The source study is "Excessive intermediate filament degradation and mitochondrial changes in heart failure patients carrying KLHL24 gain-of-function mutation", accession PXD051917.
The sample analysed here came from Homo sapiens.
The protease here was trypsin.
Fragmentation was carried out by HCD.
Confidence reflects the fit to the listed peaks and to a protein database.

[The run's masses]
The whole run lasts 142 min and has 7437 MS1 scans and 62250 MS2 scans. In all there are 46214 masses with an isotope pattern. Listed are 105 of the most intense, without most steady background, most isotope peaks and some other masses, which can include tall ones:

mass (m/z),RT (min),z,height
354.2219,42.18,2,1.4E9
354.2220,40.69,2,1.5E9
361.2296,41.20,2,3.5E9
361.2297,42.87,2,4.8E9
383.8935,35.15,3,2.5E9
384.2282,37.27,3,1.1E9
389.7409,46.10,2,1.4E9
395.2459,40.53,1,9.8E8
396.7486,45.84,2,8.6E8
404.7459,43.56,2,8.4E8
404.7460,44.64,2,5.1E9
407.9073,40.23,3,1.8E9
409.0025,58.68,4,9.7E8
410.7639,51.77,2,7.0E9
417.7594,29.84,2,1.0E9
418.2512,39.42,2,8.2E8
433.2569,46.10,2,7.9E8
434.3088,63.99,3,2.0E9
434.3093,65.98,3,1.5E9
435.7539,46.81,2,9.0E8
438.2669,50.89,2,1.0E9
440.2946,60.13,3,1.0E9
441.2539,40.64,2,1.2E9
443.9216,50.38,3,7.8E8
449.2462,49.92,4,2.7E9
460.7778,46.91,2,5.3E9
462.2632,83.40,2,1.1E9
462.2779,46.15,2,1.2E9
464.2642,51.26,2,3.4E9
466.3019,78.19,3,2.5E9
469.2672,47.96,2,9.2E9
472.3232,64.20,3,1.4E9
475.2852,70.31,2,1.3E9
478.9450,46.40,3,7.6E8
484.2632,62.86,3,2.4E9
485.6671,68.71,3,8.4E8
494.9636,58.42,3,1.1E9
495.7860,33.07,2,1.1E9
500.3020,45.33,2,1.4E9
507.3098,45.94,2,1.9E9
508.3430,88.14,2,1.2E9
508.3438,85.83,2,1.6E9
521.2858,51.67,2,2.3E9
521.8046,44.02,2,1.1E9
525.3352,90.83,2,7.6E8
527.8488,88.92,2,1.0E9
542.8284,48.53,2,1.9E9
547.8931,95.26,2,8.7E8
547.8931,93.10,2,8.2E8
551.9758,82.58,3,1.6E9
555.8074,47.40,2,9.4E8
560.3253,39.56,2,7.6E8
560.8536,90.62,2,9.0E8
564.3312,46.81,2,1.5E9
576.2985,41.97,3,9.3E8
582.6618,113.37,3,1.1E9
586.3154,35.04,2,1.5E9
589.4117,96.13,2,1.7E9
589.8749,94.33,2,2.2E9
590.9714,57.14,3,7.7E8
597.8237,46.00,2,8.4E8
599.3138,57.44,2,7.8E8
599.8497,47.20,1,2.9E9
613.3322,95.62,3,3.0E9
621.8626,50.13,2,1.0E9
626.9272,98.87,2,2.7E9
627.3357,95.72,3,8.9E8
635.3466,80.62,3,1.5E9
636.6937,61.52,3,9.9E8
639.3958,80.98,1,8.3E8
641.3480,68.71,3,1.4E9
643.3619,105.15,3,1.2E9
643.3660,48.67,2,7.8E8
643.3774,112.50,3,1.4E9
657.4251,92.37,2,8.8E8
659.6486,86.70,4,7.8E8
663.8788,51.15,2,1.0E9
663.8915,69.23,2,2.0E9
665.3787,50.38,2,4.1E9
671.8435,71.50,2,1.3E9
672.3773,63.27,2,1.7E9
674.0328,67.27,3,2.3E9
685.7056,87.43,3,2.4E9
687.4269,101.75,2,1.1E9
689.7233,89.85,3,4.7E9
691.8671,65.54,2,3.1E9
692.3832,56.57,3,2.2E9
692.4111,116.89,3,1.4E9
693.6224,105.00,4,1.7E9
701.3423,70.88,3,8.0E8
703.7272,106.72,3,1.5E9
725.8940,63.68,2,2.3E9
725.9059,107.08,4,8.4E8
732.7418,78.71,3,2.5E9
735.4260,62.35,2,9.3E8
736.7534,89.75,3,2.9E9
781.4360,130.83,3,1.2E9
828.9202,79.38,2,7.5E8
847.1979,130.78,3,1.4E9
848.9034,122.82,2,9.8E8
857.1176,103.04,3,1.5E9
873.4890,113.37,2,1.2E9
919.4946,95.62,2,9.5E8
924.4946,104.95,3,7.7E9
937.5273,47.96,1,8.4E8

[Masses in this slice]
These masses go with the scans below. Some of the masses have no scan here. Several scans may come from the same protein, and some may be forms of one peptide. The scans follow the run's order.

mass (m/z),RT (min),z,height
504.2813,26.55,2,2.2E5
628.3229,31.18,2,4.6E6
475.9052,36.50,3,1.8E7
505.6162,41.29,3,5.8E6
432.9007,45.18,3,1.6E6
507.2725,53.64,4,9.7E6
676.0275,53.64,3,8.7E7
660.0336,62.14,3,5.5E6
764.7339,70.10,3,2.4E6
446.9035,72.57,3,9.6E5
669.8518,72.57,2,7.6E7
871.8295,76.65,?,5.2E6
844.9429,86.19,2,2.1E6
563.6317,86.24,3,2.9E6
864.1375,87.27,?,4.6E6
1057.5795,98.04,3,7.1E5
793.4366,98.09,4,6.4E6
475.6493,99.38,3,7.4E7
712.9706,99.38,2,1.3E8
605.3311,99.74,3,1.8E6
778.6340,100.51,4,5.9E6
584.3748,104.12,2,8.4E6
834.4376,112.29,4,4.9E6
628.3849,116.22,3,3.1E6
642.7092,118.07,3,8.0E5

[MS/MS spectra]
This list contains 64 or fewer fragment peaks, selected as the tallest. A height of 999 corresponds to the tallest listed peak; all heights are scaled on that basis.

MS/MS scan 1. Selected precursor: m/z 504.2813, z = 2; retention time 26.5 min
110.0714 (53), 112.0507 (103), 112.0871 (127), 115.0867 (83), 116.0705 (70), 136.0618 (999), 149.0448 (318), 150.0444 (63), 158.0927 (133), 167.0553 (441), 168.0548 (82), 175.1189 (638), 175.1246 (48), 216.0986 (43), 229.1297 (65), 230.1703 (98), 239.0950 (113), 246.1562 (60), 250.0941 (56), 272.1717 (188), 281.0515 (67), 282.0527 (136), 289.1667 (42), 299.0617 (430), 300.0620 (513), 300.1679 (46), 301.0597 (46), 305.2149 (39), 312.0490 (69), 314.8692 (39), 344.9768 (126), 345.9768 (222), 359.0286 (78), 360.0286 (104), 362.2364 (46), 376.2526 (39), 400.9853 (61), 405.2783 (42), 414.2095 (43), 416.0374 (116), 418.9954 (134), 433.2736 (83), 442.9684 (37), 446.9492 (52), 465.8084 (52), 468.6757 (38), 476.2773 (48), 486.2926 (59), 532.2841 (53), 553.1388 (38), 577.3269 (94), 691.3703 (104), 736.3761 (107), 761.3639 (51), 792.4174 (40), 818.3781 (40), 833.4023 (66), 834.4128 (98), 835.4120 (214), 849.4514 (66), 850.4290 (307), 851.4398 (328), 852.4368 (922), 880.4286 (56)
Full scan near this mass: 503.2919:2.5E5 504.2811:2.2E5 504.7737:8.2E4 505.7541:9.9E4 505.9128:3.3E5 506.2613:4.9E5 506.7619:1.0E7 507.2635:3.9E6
Annotation:
- 112.0871: R-NH3 immonium
- 158.0927: y1-NH3
- 175.1189: y1
- 229.1297: y2-NH3
- 246.1562: y2
- 300.1679: y3-NH3
- 305.2149: tag ion
- 362.2364: b1
- 414.2095: y4-NH3
- 476.2773: b2
- 532.2841: y5
- 577.3269: b3
- 691.3703: b4
Leading candidate: [TMTpro]-GNTNAAR (80%)
Protein: Chondroitin sulfate synthase 2 (CHPF, Q8IZ52), if the peptide is right

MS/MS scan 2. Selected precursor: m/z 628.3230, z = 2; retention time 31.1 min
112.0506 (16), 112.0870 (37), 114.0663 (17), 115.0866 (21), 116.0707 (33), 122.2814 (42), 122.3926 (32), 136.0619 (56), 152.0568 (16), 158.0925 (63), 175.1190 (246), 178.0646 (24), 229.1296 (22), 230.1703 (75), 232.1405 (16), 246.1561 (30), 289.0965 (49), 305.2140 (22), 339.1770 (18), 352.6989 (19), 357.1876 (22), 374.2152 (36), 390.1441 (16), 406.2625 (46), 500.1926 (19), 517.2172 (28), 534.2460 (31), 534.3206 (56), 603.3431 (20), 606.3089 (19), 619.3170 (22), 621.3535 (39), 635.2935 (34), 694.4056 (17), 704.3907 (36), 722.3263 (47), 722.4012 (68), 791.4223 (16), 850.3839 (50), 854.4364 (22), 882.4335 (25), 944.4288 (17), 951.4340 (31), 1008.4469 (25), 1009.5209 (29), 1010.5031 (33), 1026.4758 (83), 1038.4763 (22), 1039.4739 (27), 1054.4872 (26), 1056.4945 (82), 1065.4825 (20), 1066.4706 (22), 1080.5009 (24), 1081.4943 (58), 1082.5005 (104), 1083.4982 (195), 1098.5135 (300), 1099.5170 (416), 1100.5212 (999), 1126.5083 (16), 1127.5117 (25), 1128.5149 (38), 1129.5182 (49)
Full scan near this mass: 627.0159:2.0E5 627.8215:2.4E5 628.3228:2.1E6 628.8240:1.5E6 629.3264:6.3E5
Annotation:
- 112.0870: R-NH3 immonium
- 158.0925: y1-NH3
- 175.1190: y1
- 229.1296: y2-NH3
- 246.1561: y2
- 305.2140: tag ion
- 357.1876: y3-NH3
- 374.2152: y3
- 390.1441: int TC[Carbamidomethyl]Q
- 406.2625: b1
- 517.2172: y4-NH3
- 534.2460: y4
- 534.3206: b2
- 603.3431: b3-H2O
- 619.3170: parent-H2O^2
- 621.3535: b3
- 635.2935: y5
- 694.4056: a4
- 704.3907: b4-H2O
- 722.3263: y6
- 722.4012: b4
- 850.3839: y7
- 854.4364: a5
- 882.4335: b5
Leading candidate: [TMTpro]-TQSTC[Carbamidomethyl]QAR (99%)
Protein: Tyrosine-protein phosphatase non-receptor type 23 (PTPN23, Q9H3S7)

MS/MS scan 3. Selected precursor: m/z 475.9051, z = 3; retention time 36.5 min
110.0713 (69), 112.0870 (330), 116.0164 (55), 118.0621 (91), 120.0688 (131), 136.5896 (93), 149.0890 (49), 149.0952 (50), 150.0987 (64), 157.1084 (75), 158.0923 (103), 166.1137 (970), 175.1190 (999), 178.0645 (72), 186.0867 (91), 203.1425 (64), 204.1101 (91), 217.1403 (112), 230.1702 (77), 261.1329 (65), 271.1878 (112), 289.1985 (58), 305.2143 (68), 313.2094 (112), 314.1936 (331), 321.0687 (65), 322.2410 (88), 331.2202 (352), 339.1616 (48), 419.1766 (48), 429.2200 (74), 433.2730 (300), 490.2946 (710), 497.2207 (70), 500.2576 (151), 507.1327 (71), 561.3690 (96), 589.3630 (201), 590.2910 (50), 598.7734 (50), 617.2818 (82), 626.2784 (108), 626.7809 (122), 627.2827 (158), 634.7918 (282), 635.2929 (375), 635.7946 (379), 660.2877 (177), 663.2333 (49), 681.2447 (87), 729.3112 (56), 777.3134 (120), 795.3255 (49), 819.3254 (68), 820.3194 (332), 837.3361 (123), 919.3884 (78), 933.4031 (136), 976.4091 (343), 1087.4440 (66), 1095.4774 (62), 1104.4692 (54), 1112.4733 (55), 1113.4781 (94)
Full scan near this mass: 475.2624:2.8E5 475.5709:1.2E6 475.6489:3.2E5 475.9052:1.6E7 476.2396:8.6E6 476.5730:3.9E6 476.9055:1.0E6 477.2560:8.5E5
Annotation:
- 112.0870: R-NH3 immonium
- 157.1084: y1-H2O
- 158.0923: y1-NH3
- 166.1137: y2^2
- 175.1190: y1
- 305.2143: tag ion
- 313.2094: y2-H2O
- 314.1936: y2-NH3
- 321.0687: int C[Carbamidomethyl]C[Carbamidomethyl]
- 331.2202: y2
- 339.1616: y5^2
- 419.1766: y6^2
- 429.2200: y3-NH3
- 433.2730: b1
- 490.2946: b2
- 497.2207: y8^2
- 500.2576: y4-NH3
- 507.1327: int C[Carbamidomethyl]C[Carbamidomethyl]AD
- 561.3690: a3
- 589.3630: b3
- 660.2877: y5-NH3
- 820.3194: y6-NH3
- 919.3884: y7-NH3
- 976.4091: y8-NH3
Leading candidate: [TMTpro]-QGVC[Carbamidomethyl]C[Carbamidomethyl]ADRR (99%)
Protein: Progranulin (GRN, P28799)

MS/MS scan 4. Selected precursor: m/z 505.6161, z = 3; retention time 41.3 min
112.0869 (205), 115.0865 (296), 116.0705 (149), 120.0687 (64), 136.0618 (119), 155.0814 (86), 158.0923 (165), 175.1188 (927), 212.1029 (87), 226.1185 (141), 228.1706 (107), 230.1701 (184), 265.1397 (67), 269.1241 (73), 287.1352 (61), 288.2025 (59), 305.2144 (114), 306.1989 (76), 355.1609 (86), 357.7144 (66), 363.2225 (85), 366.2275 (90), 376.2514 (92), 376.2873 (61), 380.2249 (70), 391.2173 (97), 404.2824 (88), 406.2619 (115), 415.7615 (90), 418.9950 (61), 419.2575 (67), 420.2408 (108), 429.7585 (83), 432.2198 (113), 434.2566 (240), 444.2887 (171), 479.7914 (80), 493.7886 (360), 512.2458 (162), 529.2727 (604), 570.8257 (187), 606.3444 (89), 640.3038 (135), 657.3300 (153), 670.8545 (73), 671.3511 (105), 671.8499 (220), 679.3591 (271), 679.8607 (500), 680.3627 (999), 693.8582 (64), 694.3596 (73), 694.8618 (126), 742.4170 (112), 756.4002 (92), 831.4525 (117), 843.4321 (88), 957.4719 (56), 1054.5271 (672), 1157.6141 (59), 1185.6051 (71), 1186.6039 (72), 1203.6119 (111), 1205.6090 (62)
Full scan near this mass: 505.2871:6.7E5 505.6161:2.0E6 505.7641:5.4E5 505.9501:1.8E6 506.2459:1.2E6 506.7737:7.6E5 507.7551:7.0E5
Annotation:
- 112.0869: R-NH3 immonium
- 155.0814: int PG
- 158.0923: y1-NH3
- 175.1188: y1
- 212.1029: int PN
- 226.1185: int QP
- 265.1397: y5^2
- 287.1352: y2-NH3
- 305.2144: tag ion
- 355.1609: int PGAE
- 380.2249: b4^2
- 429.7585: b5^2
- 432.2198: y4
- 493.7886: b6^2
- 512.2458: y5-NH3
- 529.2727: y5
- 570.8257: b8^2
- 606.3444: b9^2
- 640.3038: y6-NH3
- 657.3300: y6
- 742.4170: b4-NH3
- 756.4002: y7
- 843.4321: y8
- 957.4719: y9
- 1054.5271: y10
Leading candidate: [TMTpro]-RPNSVQPGAER (99%)
Protein: Chondroitin sulfate synthase 2 (CHPF, Q8IZ52)

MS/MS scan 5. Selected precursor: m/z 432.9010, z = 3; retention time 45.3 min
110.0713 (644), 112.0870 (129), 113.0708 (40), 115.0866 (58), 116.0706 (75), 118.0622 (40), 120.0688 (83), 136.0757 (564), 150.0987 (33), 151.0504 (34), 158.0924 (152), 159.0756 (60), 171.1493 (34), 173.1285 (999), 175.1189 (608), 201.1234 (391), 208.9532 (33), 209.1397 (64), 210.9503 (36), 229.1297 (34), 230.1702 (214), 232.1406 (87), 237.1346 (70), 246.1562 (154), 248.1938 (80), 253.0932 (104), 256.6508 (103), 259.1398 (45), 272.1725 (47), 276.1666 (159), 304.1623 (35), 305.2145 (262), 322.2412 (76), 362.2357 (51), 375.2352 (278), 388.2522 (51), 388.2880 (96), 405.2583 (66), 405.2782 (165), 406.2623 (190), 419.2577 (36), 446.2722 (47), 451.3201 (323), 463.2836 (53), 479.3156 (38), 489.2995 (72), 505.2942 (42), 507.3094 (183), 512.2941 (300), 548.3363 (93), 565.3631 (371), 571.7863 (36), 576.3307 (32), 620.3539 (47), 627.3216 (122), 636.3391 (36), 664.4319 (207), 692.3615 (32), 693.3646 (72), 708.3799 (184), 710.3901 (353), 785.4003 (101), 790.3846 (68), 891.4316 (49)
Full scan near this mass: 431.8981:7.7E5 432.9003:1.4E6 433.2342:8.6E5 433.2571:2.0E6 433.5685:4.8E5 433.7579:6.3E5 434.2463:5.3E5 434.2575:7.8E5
Annotation:
- 110.0713: H immonium
- 112.0870: R-NH3 immonium
- 136.0757: Y immonium
- 158.0924: y1-NH3
- 175.1189: y1
- 256.6508: y4^2
- 259.1398: y2-NH3
- 276.1666: y2
- 305.2145: tag ion
- 375.2352: y3
- 406.2623: b1
- 479.3156: a2
- 489.2995: b2-H2O
- 507.3094: b2
- 512.2941: y4
- 627.3216: y5
- 785.4003: b4
- 790.3846: y6
- 891.4316: y7
Leading candidate: [TMTpro]-TTYDHVTR (99%)
Protein: Pseudouridylate synthase TRUB2, mitochondrial (TRUB2, O95900)

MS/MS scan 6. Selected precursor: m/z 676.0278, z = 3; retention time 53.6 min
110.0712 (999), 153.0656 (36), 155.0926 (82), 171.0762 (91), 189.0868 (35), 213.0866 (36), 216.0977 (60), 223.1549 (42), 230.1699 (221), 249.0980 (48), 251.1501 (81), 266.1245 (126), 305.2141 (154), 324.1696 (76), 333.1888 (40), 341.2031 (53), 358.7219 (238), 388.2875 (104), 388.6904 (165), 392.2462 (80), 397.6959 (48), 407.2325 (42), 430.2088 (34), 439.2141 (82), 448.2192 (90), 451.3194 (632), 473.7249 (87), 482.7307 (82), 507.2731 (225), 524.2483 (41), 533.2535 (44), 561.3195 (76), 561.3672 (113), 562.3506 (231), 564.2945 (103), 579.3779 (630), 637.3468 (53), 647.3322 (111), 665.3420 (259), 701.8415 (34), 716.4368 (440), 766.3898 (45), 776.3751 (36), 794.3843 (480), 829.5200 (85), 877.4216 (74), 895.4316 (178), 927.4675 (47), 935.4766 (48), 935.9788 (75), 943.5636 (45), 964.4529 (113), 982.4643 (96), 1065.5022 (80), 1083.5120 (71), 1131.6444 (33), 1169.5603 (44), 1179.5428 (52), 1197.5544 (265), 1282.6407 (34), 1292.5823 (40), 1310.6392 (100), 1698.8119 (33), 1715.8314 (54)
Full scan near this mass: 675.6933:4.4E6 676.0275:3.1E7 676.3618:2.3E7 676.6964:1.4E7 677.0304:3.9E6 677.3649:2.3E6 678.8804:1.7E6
Annotation:
- 110.0712: H immonium
- 171.0762: int TS-H2O
- 189.0868: int TS
- 216.0977: int TN
- 223.1549: int LH-CO
- 251.1501: int LH
- 266.1245: int HQ
- 305.2141: tag ion
- 358.7219: y3^2
- 392.2462: b1
- 451.3194: y1
- 507.2731: b2
- 561.3672: y2-H2O
- 562.3506: y2-NH3
- 564.2945: b3
- 579.3779: y2
- 637.3468: a4
- 647.3322: b4-H2O
- 665.3420: b4
- 716.4368: y3
- 766.3898: a5
- 776.3751: b5-H2O
- 794.3843: b5
- 829.5200: y4
- 877.4216: b6-H2O
- 895.4316: b6
- 943.5636: y5
- 964.4529: b7-H2O
- 982.4643: b7
- 1065.5022: b8-H2O
- 1083.5120: b8
- 1131.6444: y7
- 1169.5603: a9
- 1179.5428: b9-H2O
- 1197.5544: b9
- 1282.6407: a10
- 1310.6392: b10
Leading candidate: [TMTpro]-SDGTETSTNLHQK[TMTpro] (99%)
Protein: Prolyl endopeptidase (PREP, P48147)

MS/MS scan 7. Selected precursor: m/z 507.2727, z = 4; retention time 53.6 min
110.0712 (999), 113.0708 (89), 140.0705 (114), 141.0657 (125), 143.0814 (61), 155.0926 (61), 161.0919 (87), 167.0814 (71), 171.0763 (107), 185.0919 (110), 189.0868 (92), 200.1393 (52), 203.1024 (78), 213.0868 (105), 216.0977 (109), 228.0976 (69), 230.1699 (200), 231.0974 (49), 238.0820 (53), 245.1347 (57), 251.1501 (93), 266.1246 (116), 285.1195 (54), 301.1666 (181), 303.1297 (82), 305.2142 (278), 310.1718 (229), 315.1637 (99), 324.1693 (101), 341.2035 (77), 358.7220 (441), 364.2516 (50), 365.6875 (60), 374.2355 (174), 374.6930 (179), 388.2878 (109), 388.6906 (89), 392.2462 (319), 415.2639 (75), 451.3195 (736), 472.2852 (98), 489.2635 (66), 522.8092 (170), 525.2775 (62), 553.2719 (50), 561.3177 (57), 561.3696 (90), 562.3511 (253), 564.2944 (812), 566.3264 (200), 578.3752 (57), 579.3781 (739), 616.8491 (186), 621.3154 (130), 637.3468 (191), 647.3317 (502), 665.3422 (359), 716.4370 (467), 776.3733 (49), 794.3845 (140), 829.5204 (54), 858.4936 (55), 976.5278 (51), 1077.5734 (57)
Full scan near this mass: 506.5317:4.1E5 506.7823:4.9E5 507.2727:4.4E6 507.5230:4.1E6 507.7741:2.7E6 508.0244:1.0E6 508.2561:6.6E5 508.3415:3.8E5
The same neutral mass as scan 6, at another charge and at about the same time. Shared peaks include scan 6's b3, b4, b5, y1, y2, y3, y3^2 and y4.
Annotation:
- 110.0712: H immonium
- 161.0919: int TS-CO
- 171.0763: int TS-H2O
- 189.0868: int TS
- 203.1024: int TE-CO
- 213.0868: int TE-H2O
- 216.0977: int TN
- 231.0974: int TE
- 251.1501: int LH
- 266.1246: int HQ
- 285.1195: int STN-H2O
- 303.1297: int STN
- 305.2142: tag ion
- 358.7220: y3^2
- 364.2516: a1
- 392.2462: b1
- 415.2639: y4^2
- 451.3195: y1
- 472.2852: y5^2
- 489.2635: b2-H2O
- 522.8092: y6^2
- 561.3696: y2-H2O
- 562.3511: y2-NH3
- 564.2944: b3
- 566.3264: y7^2
- 579.3781: y2
- 616.8491: y8^2
- 637.3468: a4
- 647.3317: b4-H2O
- 665.3422: b4
- 716.4370: y3
- 776.3733: b5-H2O
- 794.3845: b5
- 829.5204: y4
Leading candidate: [TMTpro]-SDGTETSTNLHQK[TMTpro] (99%)
Protein: Prolyl endopeptidase (PREP, P48147)

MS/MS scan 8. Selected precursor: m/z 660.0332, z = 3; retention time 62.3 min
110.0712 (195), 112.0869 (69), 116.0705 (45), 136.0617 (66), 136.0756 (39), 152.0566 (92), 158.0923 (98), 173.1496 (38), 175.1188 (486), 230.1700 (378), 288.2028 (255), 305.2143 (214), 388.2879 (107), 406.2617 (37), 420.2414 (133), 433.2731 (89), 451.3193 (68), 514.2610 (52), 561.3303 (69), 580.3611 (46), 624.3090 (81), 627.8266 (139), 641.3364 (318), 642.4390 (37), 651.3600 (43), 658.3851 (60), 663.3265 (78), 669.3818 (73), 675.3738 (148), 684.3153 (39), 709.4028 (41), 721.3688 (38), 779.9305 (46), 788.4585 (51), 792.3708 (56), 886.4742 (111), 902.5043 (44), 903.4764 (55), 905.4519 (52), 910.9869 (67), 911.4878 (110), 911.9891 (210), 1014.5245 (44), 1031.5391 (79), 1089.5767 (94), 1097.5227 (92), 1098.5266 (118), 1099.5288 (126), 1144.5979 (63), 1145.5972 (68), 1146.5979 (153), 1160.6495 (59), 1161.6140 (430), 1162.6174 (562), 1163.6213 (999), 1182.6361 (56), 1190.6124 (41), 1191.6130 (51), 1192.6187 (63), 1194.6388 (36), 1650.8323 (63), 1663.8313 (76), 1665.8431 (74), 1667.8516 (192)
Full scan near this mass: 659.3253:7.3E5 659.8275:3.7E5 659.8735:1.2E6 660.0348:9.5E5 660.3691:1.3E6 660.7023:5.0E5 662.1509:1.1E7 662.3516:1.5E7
Annotation:
- 112.0869: R-NH3 immonium
- 158.0923: y1-NH3
- 175.1188: y1
- 305.2143: tag ion
- 420.2414: b1
- 624.3090: y6-NH3
- 641.3364: y6
- 658.3851: y9^2
- 663.3265: b3
- 669.3818: b6^2
- 779.9305: y11^2
- 792.3708: b4
- 905.4519: b5
Leading candidate: [TMTpro]-DQDELK[TMTpro]PGPTNR (99%)
Protein: Scaffold attachment factor B2 (SAFB2, Q14151)
Apparently also in the isolation window: [TMTpro]-QGANINEIR, charge 2, m/z 659.87; its peaks: y2 288.2028, b3 561.3303, b4 675.3738, b5 788.4585, y8 886.4742, b6 902.5043, b7 1031.5391

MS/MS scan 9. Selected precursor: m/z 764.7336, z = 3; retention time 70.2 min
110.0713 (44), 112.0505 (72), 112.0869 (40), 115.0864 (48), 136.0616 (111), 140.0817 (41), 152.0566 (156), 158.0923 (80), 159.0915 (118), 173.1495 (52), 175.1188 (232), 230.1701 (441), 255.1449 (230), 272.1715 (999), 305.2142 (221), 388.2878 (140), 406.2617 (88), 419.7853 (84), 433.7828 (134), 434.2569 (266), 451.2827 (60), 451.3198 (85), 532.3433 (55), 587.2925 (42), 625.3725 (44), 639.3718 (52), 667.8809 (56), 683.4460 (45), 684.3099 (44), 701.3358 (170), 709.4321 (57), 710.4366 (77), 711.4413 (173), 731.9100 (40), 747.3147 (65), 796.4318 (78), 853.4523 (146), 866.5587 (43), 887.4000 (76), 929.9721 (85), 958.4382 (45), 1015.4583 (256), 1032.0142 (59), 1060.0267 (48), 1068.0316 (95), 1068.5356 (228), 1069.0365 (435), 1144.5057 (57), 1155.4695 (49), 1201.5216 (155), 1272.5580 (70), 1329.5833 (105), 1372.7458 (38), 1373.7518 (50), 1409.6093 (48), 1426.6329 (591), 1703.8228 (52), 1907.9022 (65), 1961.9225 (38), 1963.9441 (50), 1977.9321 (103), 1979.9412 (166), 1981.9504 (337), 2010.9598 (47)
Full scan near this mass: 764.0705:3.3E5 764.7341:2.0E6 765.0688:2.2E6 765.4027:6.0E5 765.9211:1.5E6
Annotation:
- 112.0869: R-NH3 immonium
- 158.0923: y1-NH3
- 159.0915: W immonium
- 175.1188: y1
- 255.1449: y2-NH3
- 272.1715: y2
- 305.2142: tag ion
- 406.2617: a1
- 433.7828: b2^2
- 434.2569: b1
- 587.2925: y4
- 639.3718: b7^2
- 667.8809: b8^2
- 684.3099: y5-NH3
- 701.3358: y5
- 731.9100: b10^2
- 796.4318: b11^2
- 853.4523: b12^2
- 866.5587: b2
- 887.4000: y7
- 929.9721: y15^2
- 958.4382: y8
- 1015.4583: y9
- 1144.5057: y10
- 1201.5216: y11
- 1272.5580: y12
- 1329.5833: y13
- 1409.6093: y14-NH3
- 1426.6329: y14
Leading candidate: [TMTpro]-EK[TMTpro]PGAGEGAGENWEPR (99%)
Protein: Chondroitin sulfate synthase 2 (CHPF, Q8IZ52)

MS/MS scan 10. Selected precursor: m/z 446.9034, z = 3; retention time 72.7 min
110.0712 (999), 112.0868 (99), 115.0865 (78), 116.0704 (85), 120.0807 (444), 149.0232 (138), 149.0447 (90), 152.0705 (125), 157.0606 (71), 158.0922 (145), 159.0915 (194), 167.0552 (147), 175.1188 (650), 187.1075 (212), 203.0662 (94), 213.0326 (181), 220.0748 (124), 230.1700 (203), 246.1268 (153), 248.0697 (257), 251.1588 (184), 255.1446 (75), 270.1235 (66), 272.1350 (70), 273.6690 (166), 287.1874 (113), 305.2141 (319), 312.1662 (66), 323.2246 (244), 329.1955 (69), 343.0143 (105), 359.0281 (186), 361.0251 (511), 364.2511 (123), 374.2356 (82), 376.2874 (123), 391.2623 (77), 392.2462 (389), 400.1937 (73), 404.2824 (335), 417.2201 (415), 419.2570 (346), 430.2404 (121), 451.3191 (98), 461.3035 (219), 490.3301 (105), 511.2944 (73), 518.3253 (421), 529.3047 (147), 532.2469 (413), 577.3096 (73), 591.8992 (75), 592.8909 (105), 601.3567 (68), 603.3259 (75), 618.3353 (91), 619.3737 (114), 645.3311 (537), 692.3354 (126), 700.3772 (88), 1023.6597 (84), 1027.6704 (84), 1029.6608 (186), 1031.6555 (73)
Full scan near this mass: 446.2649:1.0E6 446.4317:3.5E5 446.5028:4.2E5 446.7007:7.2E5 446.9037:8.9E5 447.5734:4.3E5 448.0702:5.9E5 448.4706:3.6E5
Annotation:
- 112.0868: R-NH3 immonium
- 120.0807: F immonium
- 158.0922: y1-NH3
- 175.1188: y1
- 255.1446: y2-NH3
- 305.2141: tag ion
- 312.1662: y3-NH3
- 329.1955: y3
- 391.2623: a1
- 419.2570: b1
- 430.2404: y4
- 490.3301: a2
- 518.3253: b2
- 577.3096: y5
- 619.3737: a3
- 692.3354: y6
Leading candidate: [TMTpro]-NVEDFTGPR (99%)
Protein: Signal peptidase complex subunit 3 (SPCS3, P61009)

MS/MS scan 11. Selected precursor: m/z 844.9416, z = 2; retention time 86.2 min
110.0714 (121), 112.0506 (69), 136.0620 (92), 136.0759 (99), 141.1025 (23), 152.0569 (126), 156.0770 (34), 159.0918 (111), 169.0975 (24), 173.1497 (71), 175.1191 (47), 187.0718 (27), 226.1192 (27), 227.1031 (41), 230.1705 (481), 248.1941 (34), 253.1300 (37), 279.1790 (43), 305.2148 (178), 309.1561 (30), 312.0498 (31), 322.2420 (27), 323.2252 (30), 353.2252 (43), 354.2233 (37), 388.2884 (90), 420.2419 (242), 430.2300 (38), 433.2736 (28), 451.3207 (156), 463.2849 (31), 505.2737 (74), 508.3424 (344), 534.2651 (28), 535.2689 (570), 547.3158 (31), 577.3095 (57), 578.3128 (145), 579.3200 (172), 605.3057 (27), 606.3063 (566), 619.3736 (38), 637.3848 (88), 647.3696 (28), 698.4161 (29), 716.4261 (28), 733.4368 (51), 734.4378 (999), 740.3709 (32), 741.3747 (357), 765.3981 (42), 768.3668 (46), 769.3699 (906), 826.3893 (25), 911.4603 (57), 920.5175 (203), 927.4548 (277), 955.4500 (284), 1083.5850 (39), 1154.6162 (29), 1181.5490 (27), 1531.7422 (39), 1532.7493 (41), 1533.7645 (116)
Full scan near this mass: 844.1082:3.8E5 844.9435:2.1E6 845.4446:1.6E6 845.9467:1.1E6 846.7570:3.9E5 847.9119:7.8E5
Annotation:
- 136.0759: Y immonium
- 159.0918: W immonium
- 187.0718: int DA
- 227.1031: int PE
- 305.2148: tag ion
- 420.2419: b1
- 451.3207: y1
- 508.3424: y2
- 535.2689: b2
- 578.3128: a3
- 606.3063: b3
- 619.3736: y3-H2O
- 637.3848: y3
- 716.4261: y4-H2O
- 734.4378: y4
- 741.3747: a4
- 769.3699: b4
- 920.5175: y5
- 927.4548: a5
- 955.4500: b5
- 1083.5850: y6
- 1154.6162: y7
- 1181.5490: b7
Leading candidate: [TMTpro]-DDAYWPEGK[TMTpro] (99%)
Protein: Scaffold attachment factor B2 (SAFB2, Q14151)

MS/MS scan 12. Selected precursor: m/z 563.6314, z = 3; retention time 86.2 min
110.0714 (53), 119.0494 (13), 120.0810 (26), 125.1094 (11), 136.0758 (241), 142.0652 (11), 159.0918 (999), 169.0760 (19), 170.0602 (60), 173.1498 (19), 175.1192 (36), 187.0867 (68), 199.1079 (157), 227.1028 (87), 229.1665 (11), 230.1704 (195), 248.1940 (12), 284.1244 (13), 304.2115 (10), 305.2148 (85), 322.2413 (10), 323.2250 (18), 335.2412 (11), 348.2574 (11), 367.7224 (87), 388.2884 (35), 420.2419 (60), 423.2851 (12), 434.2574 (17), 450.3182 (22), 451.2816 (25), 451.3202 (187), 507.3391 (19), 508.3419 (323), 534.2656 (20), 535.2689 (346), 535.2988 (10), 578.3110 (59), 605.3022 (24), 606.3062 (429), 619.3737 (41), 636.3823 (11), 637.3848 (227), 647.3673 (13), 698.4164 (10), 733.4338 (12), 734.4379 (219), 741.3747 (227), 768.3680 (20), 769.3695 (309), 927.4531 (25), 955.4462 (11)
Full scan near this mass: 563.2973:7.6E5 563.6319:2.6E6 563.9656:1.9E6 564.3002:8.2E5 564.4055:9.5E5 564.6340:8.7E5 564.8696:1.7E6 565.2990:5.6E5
The same neutral mass as scan 11, at another charge and at about the same time. Recurring here: scan 11's b2, b3, b4, b5, y1, y2, y3 and y4.
Annotation:
- 136.0758: Y immonium
- 159.0918: W immonium
- 199.1079: int PE-CO
- 227.1028: int PE
- 284.1244: int PEG
- 305.2148: tag ion
- 367.7224: y4^2
- 420.2419: b1
- 451.3202: y1
- 508.3419: y2
- 535.2689: b2
- 578.3110: a3
- 606.3062: b3
- 619.3737: y3-H2O
- 637.3848: y3
- 734.4379: y4
- 741.3747: a4
- 769.3695: b4
- 927.4531: a5
- 955.4462: b5
Leading candidate: [TMTpro]-DDAYWPEGK[TMTpro] (99%)
Protein: Scaffold attachment factor B2 (SAFB2, Q14151)

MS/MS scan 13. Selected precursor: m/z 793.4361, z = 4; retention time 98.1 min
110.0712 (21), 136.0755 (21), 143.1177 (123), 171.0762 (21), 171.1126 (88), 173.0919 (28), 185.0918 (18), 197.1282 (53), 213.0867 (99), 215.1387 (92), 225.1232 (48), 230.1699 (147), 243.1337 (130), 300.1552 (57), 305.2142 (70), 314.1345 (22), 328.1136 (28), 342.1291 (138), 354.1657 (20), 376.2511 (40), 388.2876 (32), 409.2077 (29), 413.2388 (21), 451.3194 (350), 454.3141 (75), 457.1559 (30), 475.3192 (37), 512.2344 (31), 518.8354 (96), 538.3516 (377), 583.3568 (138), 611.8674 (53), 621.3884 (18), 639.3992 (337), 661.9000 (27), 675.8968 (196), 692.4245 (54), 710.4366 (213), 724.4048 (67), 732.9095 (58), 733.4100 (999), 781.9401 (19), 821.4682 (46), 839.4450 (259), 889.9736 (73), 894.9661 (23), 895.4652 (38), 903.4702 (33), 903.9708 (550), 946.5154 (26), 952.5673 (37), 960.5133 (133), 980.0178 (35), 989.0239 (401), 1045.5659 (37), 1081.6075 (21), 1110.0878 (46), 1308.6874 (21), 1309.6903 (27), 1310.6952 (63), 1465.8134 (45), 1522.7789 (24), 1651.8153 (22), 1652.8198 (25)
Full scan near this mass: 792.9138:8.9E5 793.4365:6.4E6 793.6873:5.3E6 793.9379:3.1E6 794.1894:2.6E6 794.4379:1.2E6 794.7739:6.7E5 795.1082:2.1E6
Annotation:
- 143.1177: int IG-CO
- 171.1126: int IG
- 173.0919: int AT
- 185.0918: int DP-CO
- 213.0867: int DP
- 215.1387: int EI-CO
- 225.1232: int EI-H2O
- 243.1337: int EI
- 300.1552: int EIG
- 305.2142: tag ion
- 328.1136: int DPD
- 342.1291: int PDE
- 376.2511: b1
- 413.2388: int EIGI
- 451.3194: y1
- 454.3141: b3^2
- 457.1559: int DPDE
- 475.3192: b2
- 512.2344: int PDEIG
- 518.8354: b4^2
- 538.3516: y2
- 583.3568: b5^2
- 611.8674: b6^2
- 621.3884: y3-H2O
- 639.3992: y3
- 675.8968: b7^2
- 692.4245: y4-H2O
- 710.4366: y4
- 724.4048: b8-H2O^2
- 733.4100: b8^2
- 781.9401: b9^2
- 821.4682: y5-H2O
- 839.4450: b10^2
- 894.9661: b11-H2O^2
- 895.4652: b11-NH3^2
- 903.9708: b11^2
- 952.5673: y6
- 960.5133: b12^2
- 980.0178: b13-H2O^2
- 989.0239: b13^2
- 1045.5659: b14^2
- 1081.6075: y7
- 1110.0878: b15^2
- 1308.6874: b19-NH3^2
- 1465.8134: b8
Leading candidate: [TMTpro]-AVK[TMTpro]EEGQDPDEIGIELEATSK[TMTpro] (99%)
Protein: Scaffold attachment factor B2 (SAFB2, Q14151)

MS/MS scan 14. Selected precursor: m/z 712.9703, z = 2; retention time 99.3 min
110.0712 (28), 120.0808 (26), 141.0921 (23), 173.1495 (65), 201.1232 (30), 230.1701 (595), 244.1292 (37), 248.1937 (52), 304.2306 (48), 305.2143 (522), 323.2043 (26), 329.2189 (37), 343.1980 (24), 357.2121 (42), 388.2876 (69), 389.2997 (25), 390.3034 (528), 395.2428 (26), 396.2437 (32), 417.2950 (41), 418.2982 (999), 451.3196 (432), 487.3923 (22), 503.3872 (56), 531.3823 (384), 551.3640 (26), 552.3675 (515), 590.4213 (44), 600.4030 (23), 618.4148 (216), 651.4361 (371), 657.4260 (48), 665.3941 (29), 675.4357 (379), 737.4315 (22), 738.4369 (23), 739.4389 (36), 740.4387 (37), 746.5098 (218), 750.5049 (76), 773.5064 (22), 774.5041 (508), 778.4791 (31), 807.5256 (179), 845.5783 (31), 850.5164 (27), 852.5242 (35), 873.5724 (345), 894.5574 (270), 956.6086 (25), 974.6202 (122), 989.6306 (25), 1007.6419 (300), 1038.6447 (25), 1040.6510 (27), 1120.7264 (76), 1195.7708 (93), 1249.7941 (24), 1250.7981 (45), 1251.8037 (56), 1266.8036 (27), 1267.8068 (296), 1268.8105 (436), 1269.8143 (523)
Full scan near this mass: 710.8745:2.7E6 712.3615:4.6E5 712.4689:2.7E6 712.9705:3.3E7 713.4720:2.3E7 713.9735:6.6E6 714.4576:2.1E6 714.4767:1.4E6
Annotation:
- 201.1232: int LS
- 244.1292: int SGV
- 305.2143: tag ion
- 343.1980: int SGVV
- 357.2121: int LSGV
- 390.3034: a1
- 418.2982: b1
- 451.3196: y1
- 503.3872: a2
- 531.3823: b2
- 552.3675: y2
- 590.4213: a3
- 600.4030: b3-H2O
- 618.4148: b3
- 651.4361: y3
- 657.4260: b4-H2O
- 675.4357: b4
- 746.5098: a5
- 750.5049: y4
- 774.5041: b5
- 807.5256: y5
- 845.5783: a6
- 873.5724: b6
- 894.5574: y6
- 956.6086: b7-H2O
- 974.6202: b7
- 989.6306: y7-H2O
- 1007.6419: y7
Leading candidate: [TMTpro]-ILSGVVTK[TMTpro] (99%)
Protein: Small ribosomal subunit protein uS17 (RPS11, P62280)

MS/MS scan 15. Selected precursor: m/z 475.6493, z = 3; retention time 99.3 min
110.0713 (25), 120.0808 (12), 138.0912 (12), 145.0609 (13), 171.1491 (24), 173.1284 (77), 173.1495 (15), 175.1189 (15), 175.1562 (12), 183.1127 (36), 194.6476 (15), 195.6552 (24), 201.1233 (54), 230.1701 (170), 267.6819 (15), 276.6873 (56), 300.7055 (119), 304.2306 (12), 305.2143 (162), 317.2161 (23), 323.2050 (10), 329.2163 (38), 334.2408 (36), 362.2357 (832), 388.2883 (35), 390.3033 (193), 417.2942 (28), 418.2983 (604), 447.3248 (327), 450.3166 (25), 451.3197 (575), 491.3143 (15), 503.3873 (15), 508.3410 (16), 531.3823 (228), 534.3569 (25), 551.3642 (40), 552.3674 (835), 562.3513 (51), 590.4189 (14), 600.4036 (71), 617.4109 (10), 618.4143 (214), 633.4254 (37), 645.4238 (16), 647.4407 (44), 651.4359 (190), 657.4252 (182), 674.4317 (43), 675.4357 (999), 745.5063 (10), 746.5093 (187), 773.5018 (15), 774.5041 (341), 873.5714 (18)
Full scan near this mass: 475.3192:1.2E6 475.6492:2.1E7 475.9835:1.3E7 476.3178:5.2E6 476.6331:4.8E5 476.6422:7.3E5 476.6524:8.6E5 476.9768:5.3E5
Same neutral mass as scan 14, at another charge and at about the same time. The peaks in common include scan 14's b2, b3, b4, b5, b6, y1, y2 and y3.
Annotation:
- 145.0609: int SG
- 173.1284: int LS-CO
- 183.1127: int LS-H2O
- 201.1233: int LS
- 267.6819: y2-H2O^2
- 276.6873: y2^2
- 305.2143: tag ion
- 317.2161: y3-H2O^2
- 390.3033: a1
- 418.2983: b1
- 451.3197: y1
- 503.3873: a2
- 531.3823: b2
- 534.3569: y2-H2O
- 552.3674: y2
- 590.4189: a3
- 600.4036: b3-H2O
- 618.4143: b3
- 633.4254: y3-H2O
- 647.4407: a4
- 651.4359: y3
- 657.4252: b4-H2O
- 675.4357: b4
- 746.5093: a5
- 774.5041: b5
- 873.5714: b6
Leading candidate: [TMTpro]-ILSGVVTK[TMTpro] (99%)
Protein: Small ribosomal subunit protein uS17 (RPS11, P62280)

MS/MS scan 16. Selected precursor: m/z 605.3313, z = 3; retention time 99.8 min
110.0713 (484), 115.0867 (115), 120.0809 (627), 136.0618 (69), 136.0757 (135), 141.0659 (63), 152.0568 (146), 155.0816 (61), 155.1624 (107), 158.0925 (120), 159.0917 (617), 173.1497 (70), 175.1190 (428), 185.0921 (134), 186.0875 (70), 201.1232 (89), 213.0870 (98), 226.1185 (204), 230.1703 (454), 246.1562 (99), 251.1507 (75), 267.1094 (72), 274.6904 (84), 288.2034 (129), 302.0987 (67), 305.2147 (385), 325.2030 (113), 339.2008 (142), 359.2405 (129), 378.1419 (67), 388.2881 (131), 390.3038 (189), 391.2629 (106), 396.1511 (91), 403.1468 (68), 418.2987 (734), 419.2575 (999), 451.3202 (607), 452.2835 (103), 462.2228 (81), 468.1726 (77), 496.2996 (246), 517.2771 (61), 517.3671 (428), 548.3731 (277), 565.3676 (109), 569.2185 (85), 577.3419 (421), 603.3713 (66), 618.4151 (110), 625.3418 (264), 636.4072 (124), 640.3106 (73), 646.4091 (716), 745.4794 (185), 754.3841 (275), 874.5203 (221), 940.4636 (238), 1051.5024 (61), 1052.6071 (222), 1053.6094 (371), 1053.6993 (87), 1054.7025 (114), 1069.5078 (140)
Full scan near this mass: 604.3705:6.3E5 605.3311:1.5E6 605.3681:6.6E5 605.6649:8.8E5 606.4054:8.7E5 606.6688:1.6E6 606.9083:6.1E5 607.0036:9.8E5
Annotation:
- 110.0713: H immonium
- 158.0925: y1-NH3
- 159.0917: W immonium
- 175.1190: y1
- 246.1562: y2
- 251.1507: int HL
- 267.1094: int EH
- 305.2147: tag ion
- 359.2405: y3
- 378.1419: int EEH-H2O
- 390.3038: a1
- 396.1511: int EEH
- 418.2987: b1
- 462.2228: y7-NH3^2
- 496.2996: y4
- 517.3671: b2
- 618.4151: a3
- 625.3418: y5
- 640.3106: y10-H2O^2
- 646.4091: b3
- 745.4794: b4
- 754.3841: y6
- 874.5203: b5
- 940.4636: y7
- 1051.5024: y8-H2O
- 1069.5078: y8
Leading candidate: [TMTpro]-LVEVEWEEHLAR (99%)
Protein: Interferon-stimulated 20 kDa exonuclease-like 2 (ISG20L2, Q9H9L3)

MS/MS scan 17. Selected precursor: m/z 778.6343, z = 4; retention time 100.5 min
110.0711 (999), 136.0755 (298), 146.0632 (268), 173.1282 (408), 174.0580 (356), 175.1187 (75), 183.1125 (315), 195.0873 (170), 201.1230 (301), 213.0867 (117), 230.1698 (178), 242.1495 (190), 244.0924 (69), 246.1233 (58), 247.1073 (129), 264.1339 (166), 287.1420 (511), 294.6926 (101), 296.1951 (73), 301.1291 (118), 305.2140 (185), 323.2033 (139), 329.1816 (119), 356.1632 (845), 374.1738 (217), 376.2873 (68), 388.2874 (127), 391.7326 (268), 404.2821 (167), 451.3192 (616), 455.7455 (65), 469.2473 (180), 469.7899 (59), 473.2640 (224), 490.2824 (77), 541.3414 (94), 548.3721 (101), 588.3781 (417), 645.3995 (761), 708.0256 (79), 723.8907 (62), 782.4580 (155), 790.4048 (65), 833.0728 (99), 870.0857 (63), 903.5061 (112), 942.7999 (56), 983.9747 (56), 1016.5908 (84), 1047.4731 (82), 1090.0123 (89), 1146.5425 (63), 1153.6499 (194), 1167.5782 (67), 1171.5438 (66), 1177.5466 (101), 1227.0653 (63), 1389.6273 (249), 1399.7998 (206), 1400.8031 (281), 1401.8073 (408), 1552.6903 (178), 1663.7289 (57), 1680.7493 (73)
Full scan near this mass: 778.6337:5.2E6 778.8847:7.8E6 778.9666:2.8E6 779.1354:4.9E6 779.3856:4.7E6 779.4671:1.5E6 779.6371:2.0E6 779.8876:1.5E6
Annotation:
- 110.0711: H immonium
- 136.0755: Y immonium
- 146.0632: a1
- 173.1282: int LS-CO
- 174.0580: b1
- 183.1125: int LS-H2O
- 195.0873: int HG
- 201.1230: int LS
- 213.0867: int PD
- 242.1495: int LQ
- 244.0924: int QD
- 287.1420: b2
- 294.6926: y2^2
- 301.1291: int YH
- 305.2140: tag ion
- 323.2033: y3^2
- 329.1816: int SLQ
- 356.1632: b3-H2O
- 374.1738: b3
- 391.7326: y4^2
- 451.3192: y1
- 469.2473: b4-H2O
- 473.2640: y5^2
- 588.3781: y2
- 645.3995: y3
- 708.0256: y15^3
- 782.4580: y4
- 833.0728: y18^3
- 1167.5782: y17^2
Leading candidate: [Acetyl]-MLSLQYPDVYRDETAVQDYHGHK[TMTpro] (99%)
Protein: Prolyl endopeptidase (PREP, P48147)

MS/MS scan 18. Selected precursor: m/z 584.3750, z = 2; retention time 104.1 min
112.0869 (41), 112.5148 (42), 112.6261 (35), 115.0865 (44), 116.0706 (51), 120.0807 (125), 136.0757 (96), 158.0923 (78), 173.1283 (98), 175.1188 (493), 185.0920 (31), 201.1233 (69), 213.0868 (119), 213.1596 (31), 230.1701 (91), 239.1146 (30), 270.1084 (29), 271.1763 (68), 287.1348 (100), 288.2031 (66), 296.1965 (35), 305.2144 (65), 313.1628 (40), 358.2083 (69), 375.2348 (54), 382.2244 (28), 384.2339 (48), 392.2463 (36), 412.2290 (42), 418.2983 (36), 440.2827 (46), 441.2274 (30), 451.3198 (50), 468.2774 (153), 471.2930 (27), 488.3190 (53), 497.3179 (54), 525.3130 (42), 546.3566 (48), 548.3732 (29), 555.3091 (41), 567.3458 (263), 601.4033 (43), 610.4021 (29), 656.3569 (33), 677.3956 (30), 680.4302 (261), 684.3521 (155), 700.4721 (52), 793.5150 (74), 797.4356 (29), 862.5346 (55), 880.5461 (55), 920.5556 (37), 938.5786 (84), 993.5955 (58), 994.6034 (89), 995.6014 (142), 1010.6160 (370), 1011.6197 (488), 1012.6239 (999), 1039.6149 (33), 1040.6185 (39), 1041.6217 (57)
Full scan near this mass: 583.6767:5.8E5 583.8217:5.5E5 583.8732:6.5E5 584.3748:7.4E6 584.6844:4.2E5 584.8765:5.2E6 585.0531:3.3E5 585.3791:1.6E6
Annotation:
- 112.0869: R-NH3 immonium
- 136.0757: Y immonium
- 158.0923: y1-NH3
- 175.1188: y1
- 271.1763: y2-NH3
- 288.2031: y2
- 305.2144: tag ion
- 358.2083: y3-NH3
- 375.2348: y3
- 440.2827: a1
- 468.2774: b1
- 471.2930: y4-NH3
- 488.3190: y4
- 567.3458: b2
- 601.4033: y5
- 680.4302: b3
- 700.4721: y6
- 793.5150: b4
- 862.5346: b5-H2O
- 880.5461: b5
Leading candidate: [TMTpro]-YVLLSIR (99%)
Protein: Prolyl endopeptidase (PREP, P48147)

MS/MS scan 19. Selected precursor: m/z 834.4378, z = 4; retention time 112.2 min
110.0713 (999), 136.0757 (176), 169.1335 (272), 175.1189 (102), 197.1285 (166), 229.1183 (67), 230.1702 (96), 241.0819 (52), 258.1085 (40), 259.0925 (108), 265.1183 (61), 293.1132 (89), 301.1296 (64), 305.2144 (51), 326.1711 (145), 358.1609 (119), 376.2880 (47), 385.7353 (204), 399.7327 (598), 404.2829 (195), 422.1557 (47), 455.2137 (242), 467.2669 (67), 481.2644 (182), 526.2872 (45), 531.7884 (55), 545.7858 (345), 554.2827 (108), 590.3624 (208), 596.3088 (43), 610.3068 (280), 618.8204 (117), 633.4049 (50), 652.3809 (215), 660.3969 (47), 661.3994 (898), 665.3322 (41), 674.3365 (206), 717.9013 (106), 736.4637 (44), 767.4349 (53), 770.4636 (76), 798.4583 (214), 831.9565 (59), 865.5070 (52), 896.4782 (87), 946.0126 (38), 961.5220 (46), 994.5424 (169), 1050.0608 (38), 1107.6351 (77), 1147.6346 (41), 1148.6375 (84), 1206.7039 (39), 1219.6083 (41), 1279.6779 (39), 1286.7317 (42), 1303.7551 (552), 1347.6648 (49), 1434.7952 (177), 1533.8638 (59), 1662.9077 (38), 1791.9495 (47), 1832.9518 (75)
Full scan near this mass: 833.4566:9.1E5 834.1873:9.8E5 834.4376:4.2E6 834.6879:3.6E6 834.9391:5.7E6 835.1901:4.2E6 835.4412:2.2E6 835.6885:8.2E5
Annotation:
- 110.0713: H immonium
- 136.0757: Y immonium
- 169.1335: int PV-CO
- 175.1189: y1
- 197.1285: int PV
- 229.1183: int VE
- 241.0819: int EE-H2O
- 258.1085: int EQ
- 259.0925: int EE
- 265.1183: int YE-CO
- 293.1132: int YE
- 301.1296: int HY
- 305.2144: tag ion
- 326.1711: int PVE
- 358.1609: int VEE
- 376.2880: a1
- 399.7327: b4^2
- 404.2829: b1
- 422.1557: int YEE
- 455.2137: int PVEE
- 481.2644: b5^2
- 545.7858: b6^2
- 554.2827: int PVEEV
- 590.3624: b2
- 610.3068: b7^2
- 633.4049: a3
- 652.3809: y8^2
- 661.3994: b3
- 665.3322: b8-H2O^2
- 674.3365: b8^2
- 717.9013: y9^2
- 736.4637: y3
- 767.4349: y10^2
- 770.4636: a4
- 798.4583: b4
- 831.9565: y11^2
- 865.5070: y4
- 896.4782: y12^2
- 946.0126: y13^2
- 961.5220: b5
- 994.5424: y5
- 1050.0608: y15-NH3^2
- 1107.6351: y6
- 1206.7039: y7
- 1219.6083: b7
- 1286.7317: y8-NH3
- 1303.7551: y8
- 1347.6648: b8
- 1434.7952: y9
- 1533.8638: y10
- 1662.9077: y11
- 1791.9495: y12
Leading candidate: [TMTpro]-VWAHYEEQPVEEVMPVLEEK[TMTpro]ER (99%)
Protein: Staphylococcal nuclease domain-containing protein 1 (SND1, Q7KZF4)

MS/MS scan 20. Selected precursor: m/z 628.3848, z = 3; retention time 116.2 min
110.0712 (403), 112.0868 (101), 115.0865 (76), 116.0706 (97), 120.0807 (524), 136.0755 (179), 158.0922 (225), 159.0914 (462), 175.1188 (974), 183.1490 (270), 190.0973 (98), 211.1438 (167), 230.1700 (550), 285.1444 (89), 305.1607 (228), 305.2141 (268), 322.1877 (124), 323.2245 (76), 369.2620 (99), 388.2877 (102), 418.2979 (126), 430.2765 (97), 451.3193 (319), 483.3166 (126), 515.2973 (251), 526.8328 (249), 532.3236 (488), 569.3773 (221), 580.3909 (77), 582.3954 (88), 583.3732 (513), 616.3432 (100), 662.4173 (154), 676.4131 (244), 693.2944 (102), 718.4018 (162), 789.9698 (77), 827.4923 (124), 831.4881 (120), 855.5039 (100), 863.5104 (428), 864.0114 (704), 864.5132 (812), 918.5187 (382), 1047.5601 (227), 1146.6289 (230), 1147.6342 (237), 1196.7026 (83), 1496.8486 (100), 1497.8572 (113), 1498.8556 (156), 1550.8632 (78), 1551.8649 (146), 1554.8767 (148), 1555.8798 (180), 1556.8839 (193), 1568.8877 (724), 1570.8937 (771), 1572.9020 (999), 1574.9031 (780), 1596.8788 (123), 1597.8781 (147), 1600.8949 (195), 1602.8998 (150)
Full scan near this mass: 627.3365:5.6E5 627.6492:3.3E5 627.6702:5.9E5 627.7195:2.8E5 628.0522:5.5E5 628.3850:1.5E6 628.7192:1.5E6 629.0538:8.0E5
Annotation:
- 112.0868: R-NH3 immonium
- 120.0807: F immonium
- 158.0922: y1-NH3
- 159.0914: W immonium
- 175.1188: y1
- 305.1607: y2-NH3
- 305.2141: tag ion
- 322.1877: y2
- 369.2620: b1^2
- 483.3166: b3^2
- 515.2973: y4-NH3
- 526.8328: b4^2
- 532.3236: y4
- 583.3732: b5^2
- 676.4131: b6^2
- 718.4018: y5
- 831.4881: y6
- 918.5187: y7
- 1047.5601: y8
- 1146.6289: y9
- 1147.6342: y9 isotope
Leading candidate: [TMTpro]-K[TMTpro]VESLWPIFR (99%)
Protein: Protein BUD31 homolog (BUD31, P41223)

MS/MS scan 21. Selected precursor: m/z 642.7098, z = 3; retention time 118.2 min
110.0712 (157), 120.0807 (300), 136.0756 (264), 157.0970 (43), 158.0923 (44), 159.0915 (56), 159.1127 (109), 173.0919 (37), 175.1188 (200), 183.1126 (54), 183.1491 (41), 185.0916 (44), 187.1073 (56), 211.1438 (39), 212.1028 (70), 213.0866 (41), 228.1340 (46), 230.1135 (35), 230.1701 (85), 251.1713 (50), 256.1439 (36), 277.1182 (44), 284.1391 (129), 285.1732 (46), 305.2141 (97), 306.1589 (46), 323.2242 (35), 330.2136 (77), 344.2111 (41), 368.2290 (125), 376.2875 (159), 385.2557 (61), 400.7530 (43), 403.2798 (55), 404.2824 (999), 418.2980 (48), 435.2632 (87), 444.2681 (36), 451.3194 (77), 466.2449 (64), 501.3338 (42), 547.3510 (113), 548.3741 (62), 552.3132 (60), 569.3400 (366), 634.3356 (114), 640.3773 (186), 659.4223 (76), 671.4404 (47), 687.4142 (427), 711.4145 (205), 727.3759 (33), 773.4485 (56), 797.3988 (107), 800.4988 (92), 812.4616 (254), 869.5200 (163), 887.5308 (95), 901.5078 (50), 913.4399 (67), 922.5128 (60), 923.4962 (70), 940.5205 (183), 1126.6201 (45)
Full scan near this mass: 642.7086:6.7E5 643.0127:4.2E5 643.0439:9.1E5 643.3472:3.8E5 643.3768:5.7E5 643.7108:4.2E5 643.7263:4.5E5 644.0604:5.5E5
Annotation:
- 157.0970: int PS-CO
- 158.0923: y1-NH3
- 159.0915: W immonium
- 159.1127: int SV-CO
- 173.0919: int TA
- 175.1188: y1
- 183.1491: int PL-CO
- 185.0916: int PS
- 187.1073: int SV
- 211.1438: int PL
- 212.1028: int QT-H2O
- 228.1340: y4-NH3^2
- 230.1135: int QT
- 256.1439: int PW-CO
- 284.1391: int PW
- 285.1732: y5^2
- 305.2141: tag ion
- 368.2290: y3-NH3
- 376.2875: a1
- 385.2557: y3
- 404.2824: b1
- 501.3338: b2
- 552.3132: y5-NH3
- 569.3400: y5
- 640.3773: y6
- 659.4223: a3
- 687.4142: b3
- 711.4145: y7
- 800.4988: b4
- 812.4616: y8
- 869.5200: b5-H2O
- 887.5308: b5
- 922.5128: y9-H2O
- 923.4962: y9-NH3
- 940.5205: y9
- 1126.6201: y11
Leading candidate: [TMTpro]-VPWLSVQTAAPSPLR (99%)
Protein: Chondroitin sulfate synthase 2 (CHPF, Q8IZ52)

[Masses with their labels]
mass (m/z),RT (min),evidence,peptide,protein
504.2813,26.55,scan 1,[TMTpro]-GNTNAAR (uncertain),"CHPF, if the peptide is right"
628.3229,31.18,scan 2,[TMTpro]-TQSTC[Carbamidomethyl]QAR,PTPN23
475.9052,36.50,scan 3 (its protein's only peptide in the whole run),[TMTpro]-QGVC[Carbamidomethyl]C[Carbamidomethyl]ADRR,GRN (rests on one peptide)
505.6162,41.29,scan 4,[TMTpro]-RPNSVQPGAER,CHPF
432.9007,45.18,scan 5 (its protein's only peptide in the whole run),[TMTpro]-TTYDHVTR,TRUB2 (rests on one peptide)
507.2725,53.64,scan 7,[TMTpro]-SDGTETSTNLHQK[TMTpro],PREP
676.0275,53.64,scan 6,[TMTpro]-SDGTETSTNLHQK[TMTpro],PREP
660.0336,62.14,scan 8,[TMTpro]-DQDELK[TMTpro]PGPTNR,SAFB2
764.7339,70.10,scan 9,[TMTpro]-EK[TMTpro]PGAGEGAGENWEPR,CHPF
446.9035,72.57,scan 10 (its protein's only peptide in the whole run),[TMTpro]-NVEDFTGPR,SPCS3 (rests on one peptide)
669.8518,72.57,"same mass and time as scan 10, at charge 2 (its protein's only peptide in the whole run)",[TMTpro]-NVEDFTGPR,SPCS3 (rests on one peptide)
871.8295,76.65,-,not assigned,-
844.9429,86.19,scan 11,[TMTpro]-DDAYWPEGK[TMTpro],SAFB2
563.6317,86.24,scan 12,[TMTpro]-DDAYWPEGK[TMTpro],SAFB2
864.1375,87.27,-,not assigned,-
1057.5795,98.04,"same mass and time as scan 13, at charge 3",[TMTpro]-AVK[TMTpro]EEGQDPDEIGIELEATSK[TMTpro],SAFB2
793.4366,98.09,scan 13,[TMTpro]-AVK[TMTpro]EEGQDPDEIGIELEATSK[TMTpro],SAFB2
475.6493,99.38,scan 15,[TMTpro]-ILSGVVTK[TMTpro],RPS11
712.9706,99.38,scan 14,[TMTpro]-ILSGVVTK[TMTpro],RPS11
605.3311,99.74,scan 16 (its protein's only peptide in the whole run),[TMTpro]-LVEVEWEEHLAR,ISG20L2 (rests on one peptide)
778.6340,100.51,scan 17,[Acetyl]-MLSLQYPDVYRDETAVQDYHGHK[TMTpro],PREP
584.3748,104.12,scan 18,[TMTpro]-YVLLSIR,PREP
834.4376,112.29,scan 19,[TMTpro]-VWAHYEEQPVEEVMPVLEEK[TMTpro]ER,SND1
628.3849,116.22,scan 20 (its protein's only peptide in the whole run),[TMTpro]-K[TMTpro]VESLWPIFR,BUD31 (rests on one peptide)
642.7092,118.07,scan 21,[TMTpro]-VPWLSVQTAAPSPLR,CHPF

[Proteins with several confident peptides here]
- Scans 4, 9 and 21: 3 peptides of Chondroitin sulfate synthase 2 (CHPF, Q8IZ52). These scans cover residues 61-87 and 582-596 of its 775 residues. Scan 1 may belong here too.
- Scans 6, 7, 17 and 18: 3 peptides of Prolyl endopeptidase (PREP, P48147). These scans cover residues 1-23, 197-209 and 246-252 of its 710 residues.
- Scans 8, 11, 12 and 13: 3 peptides of Scaffold attachment factor B2 (SAFB2, Q14151). These scans cover residues 63-83, 546-557 and 738-746 of its 953 residues.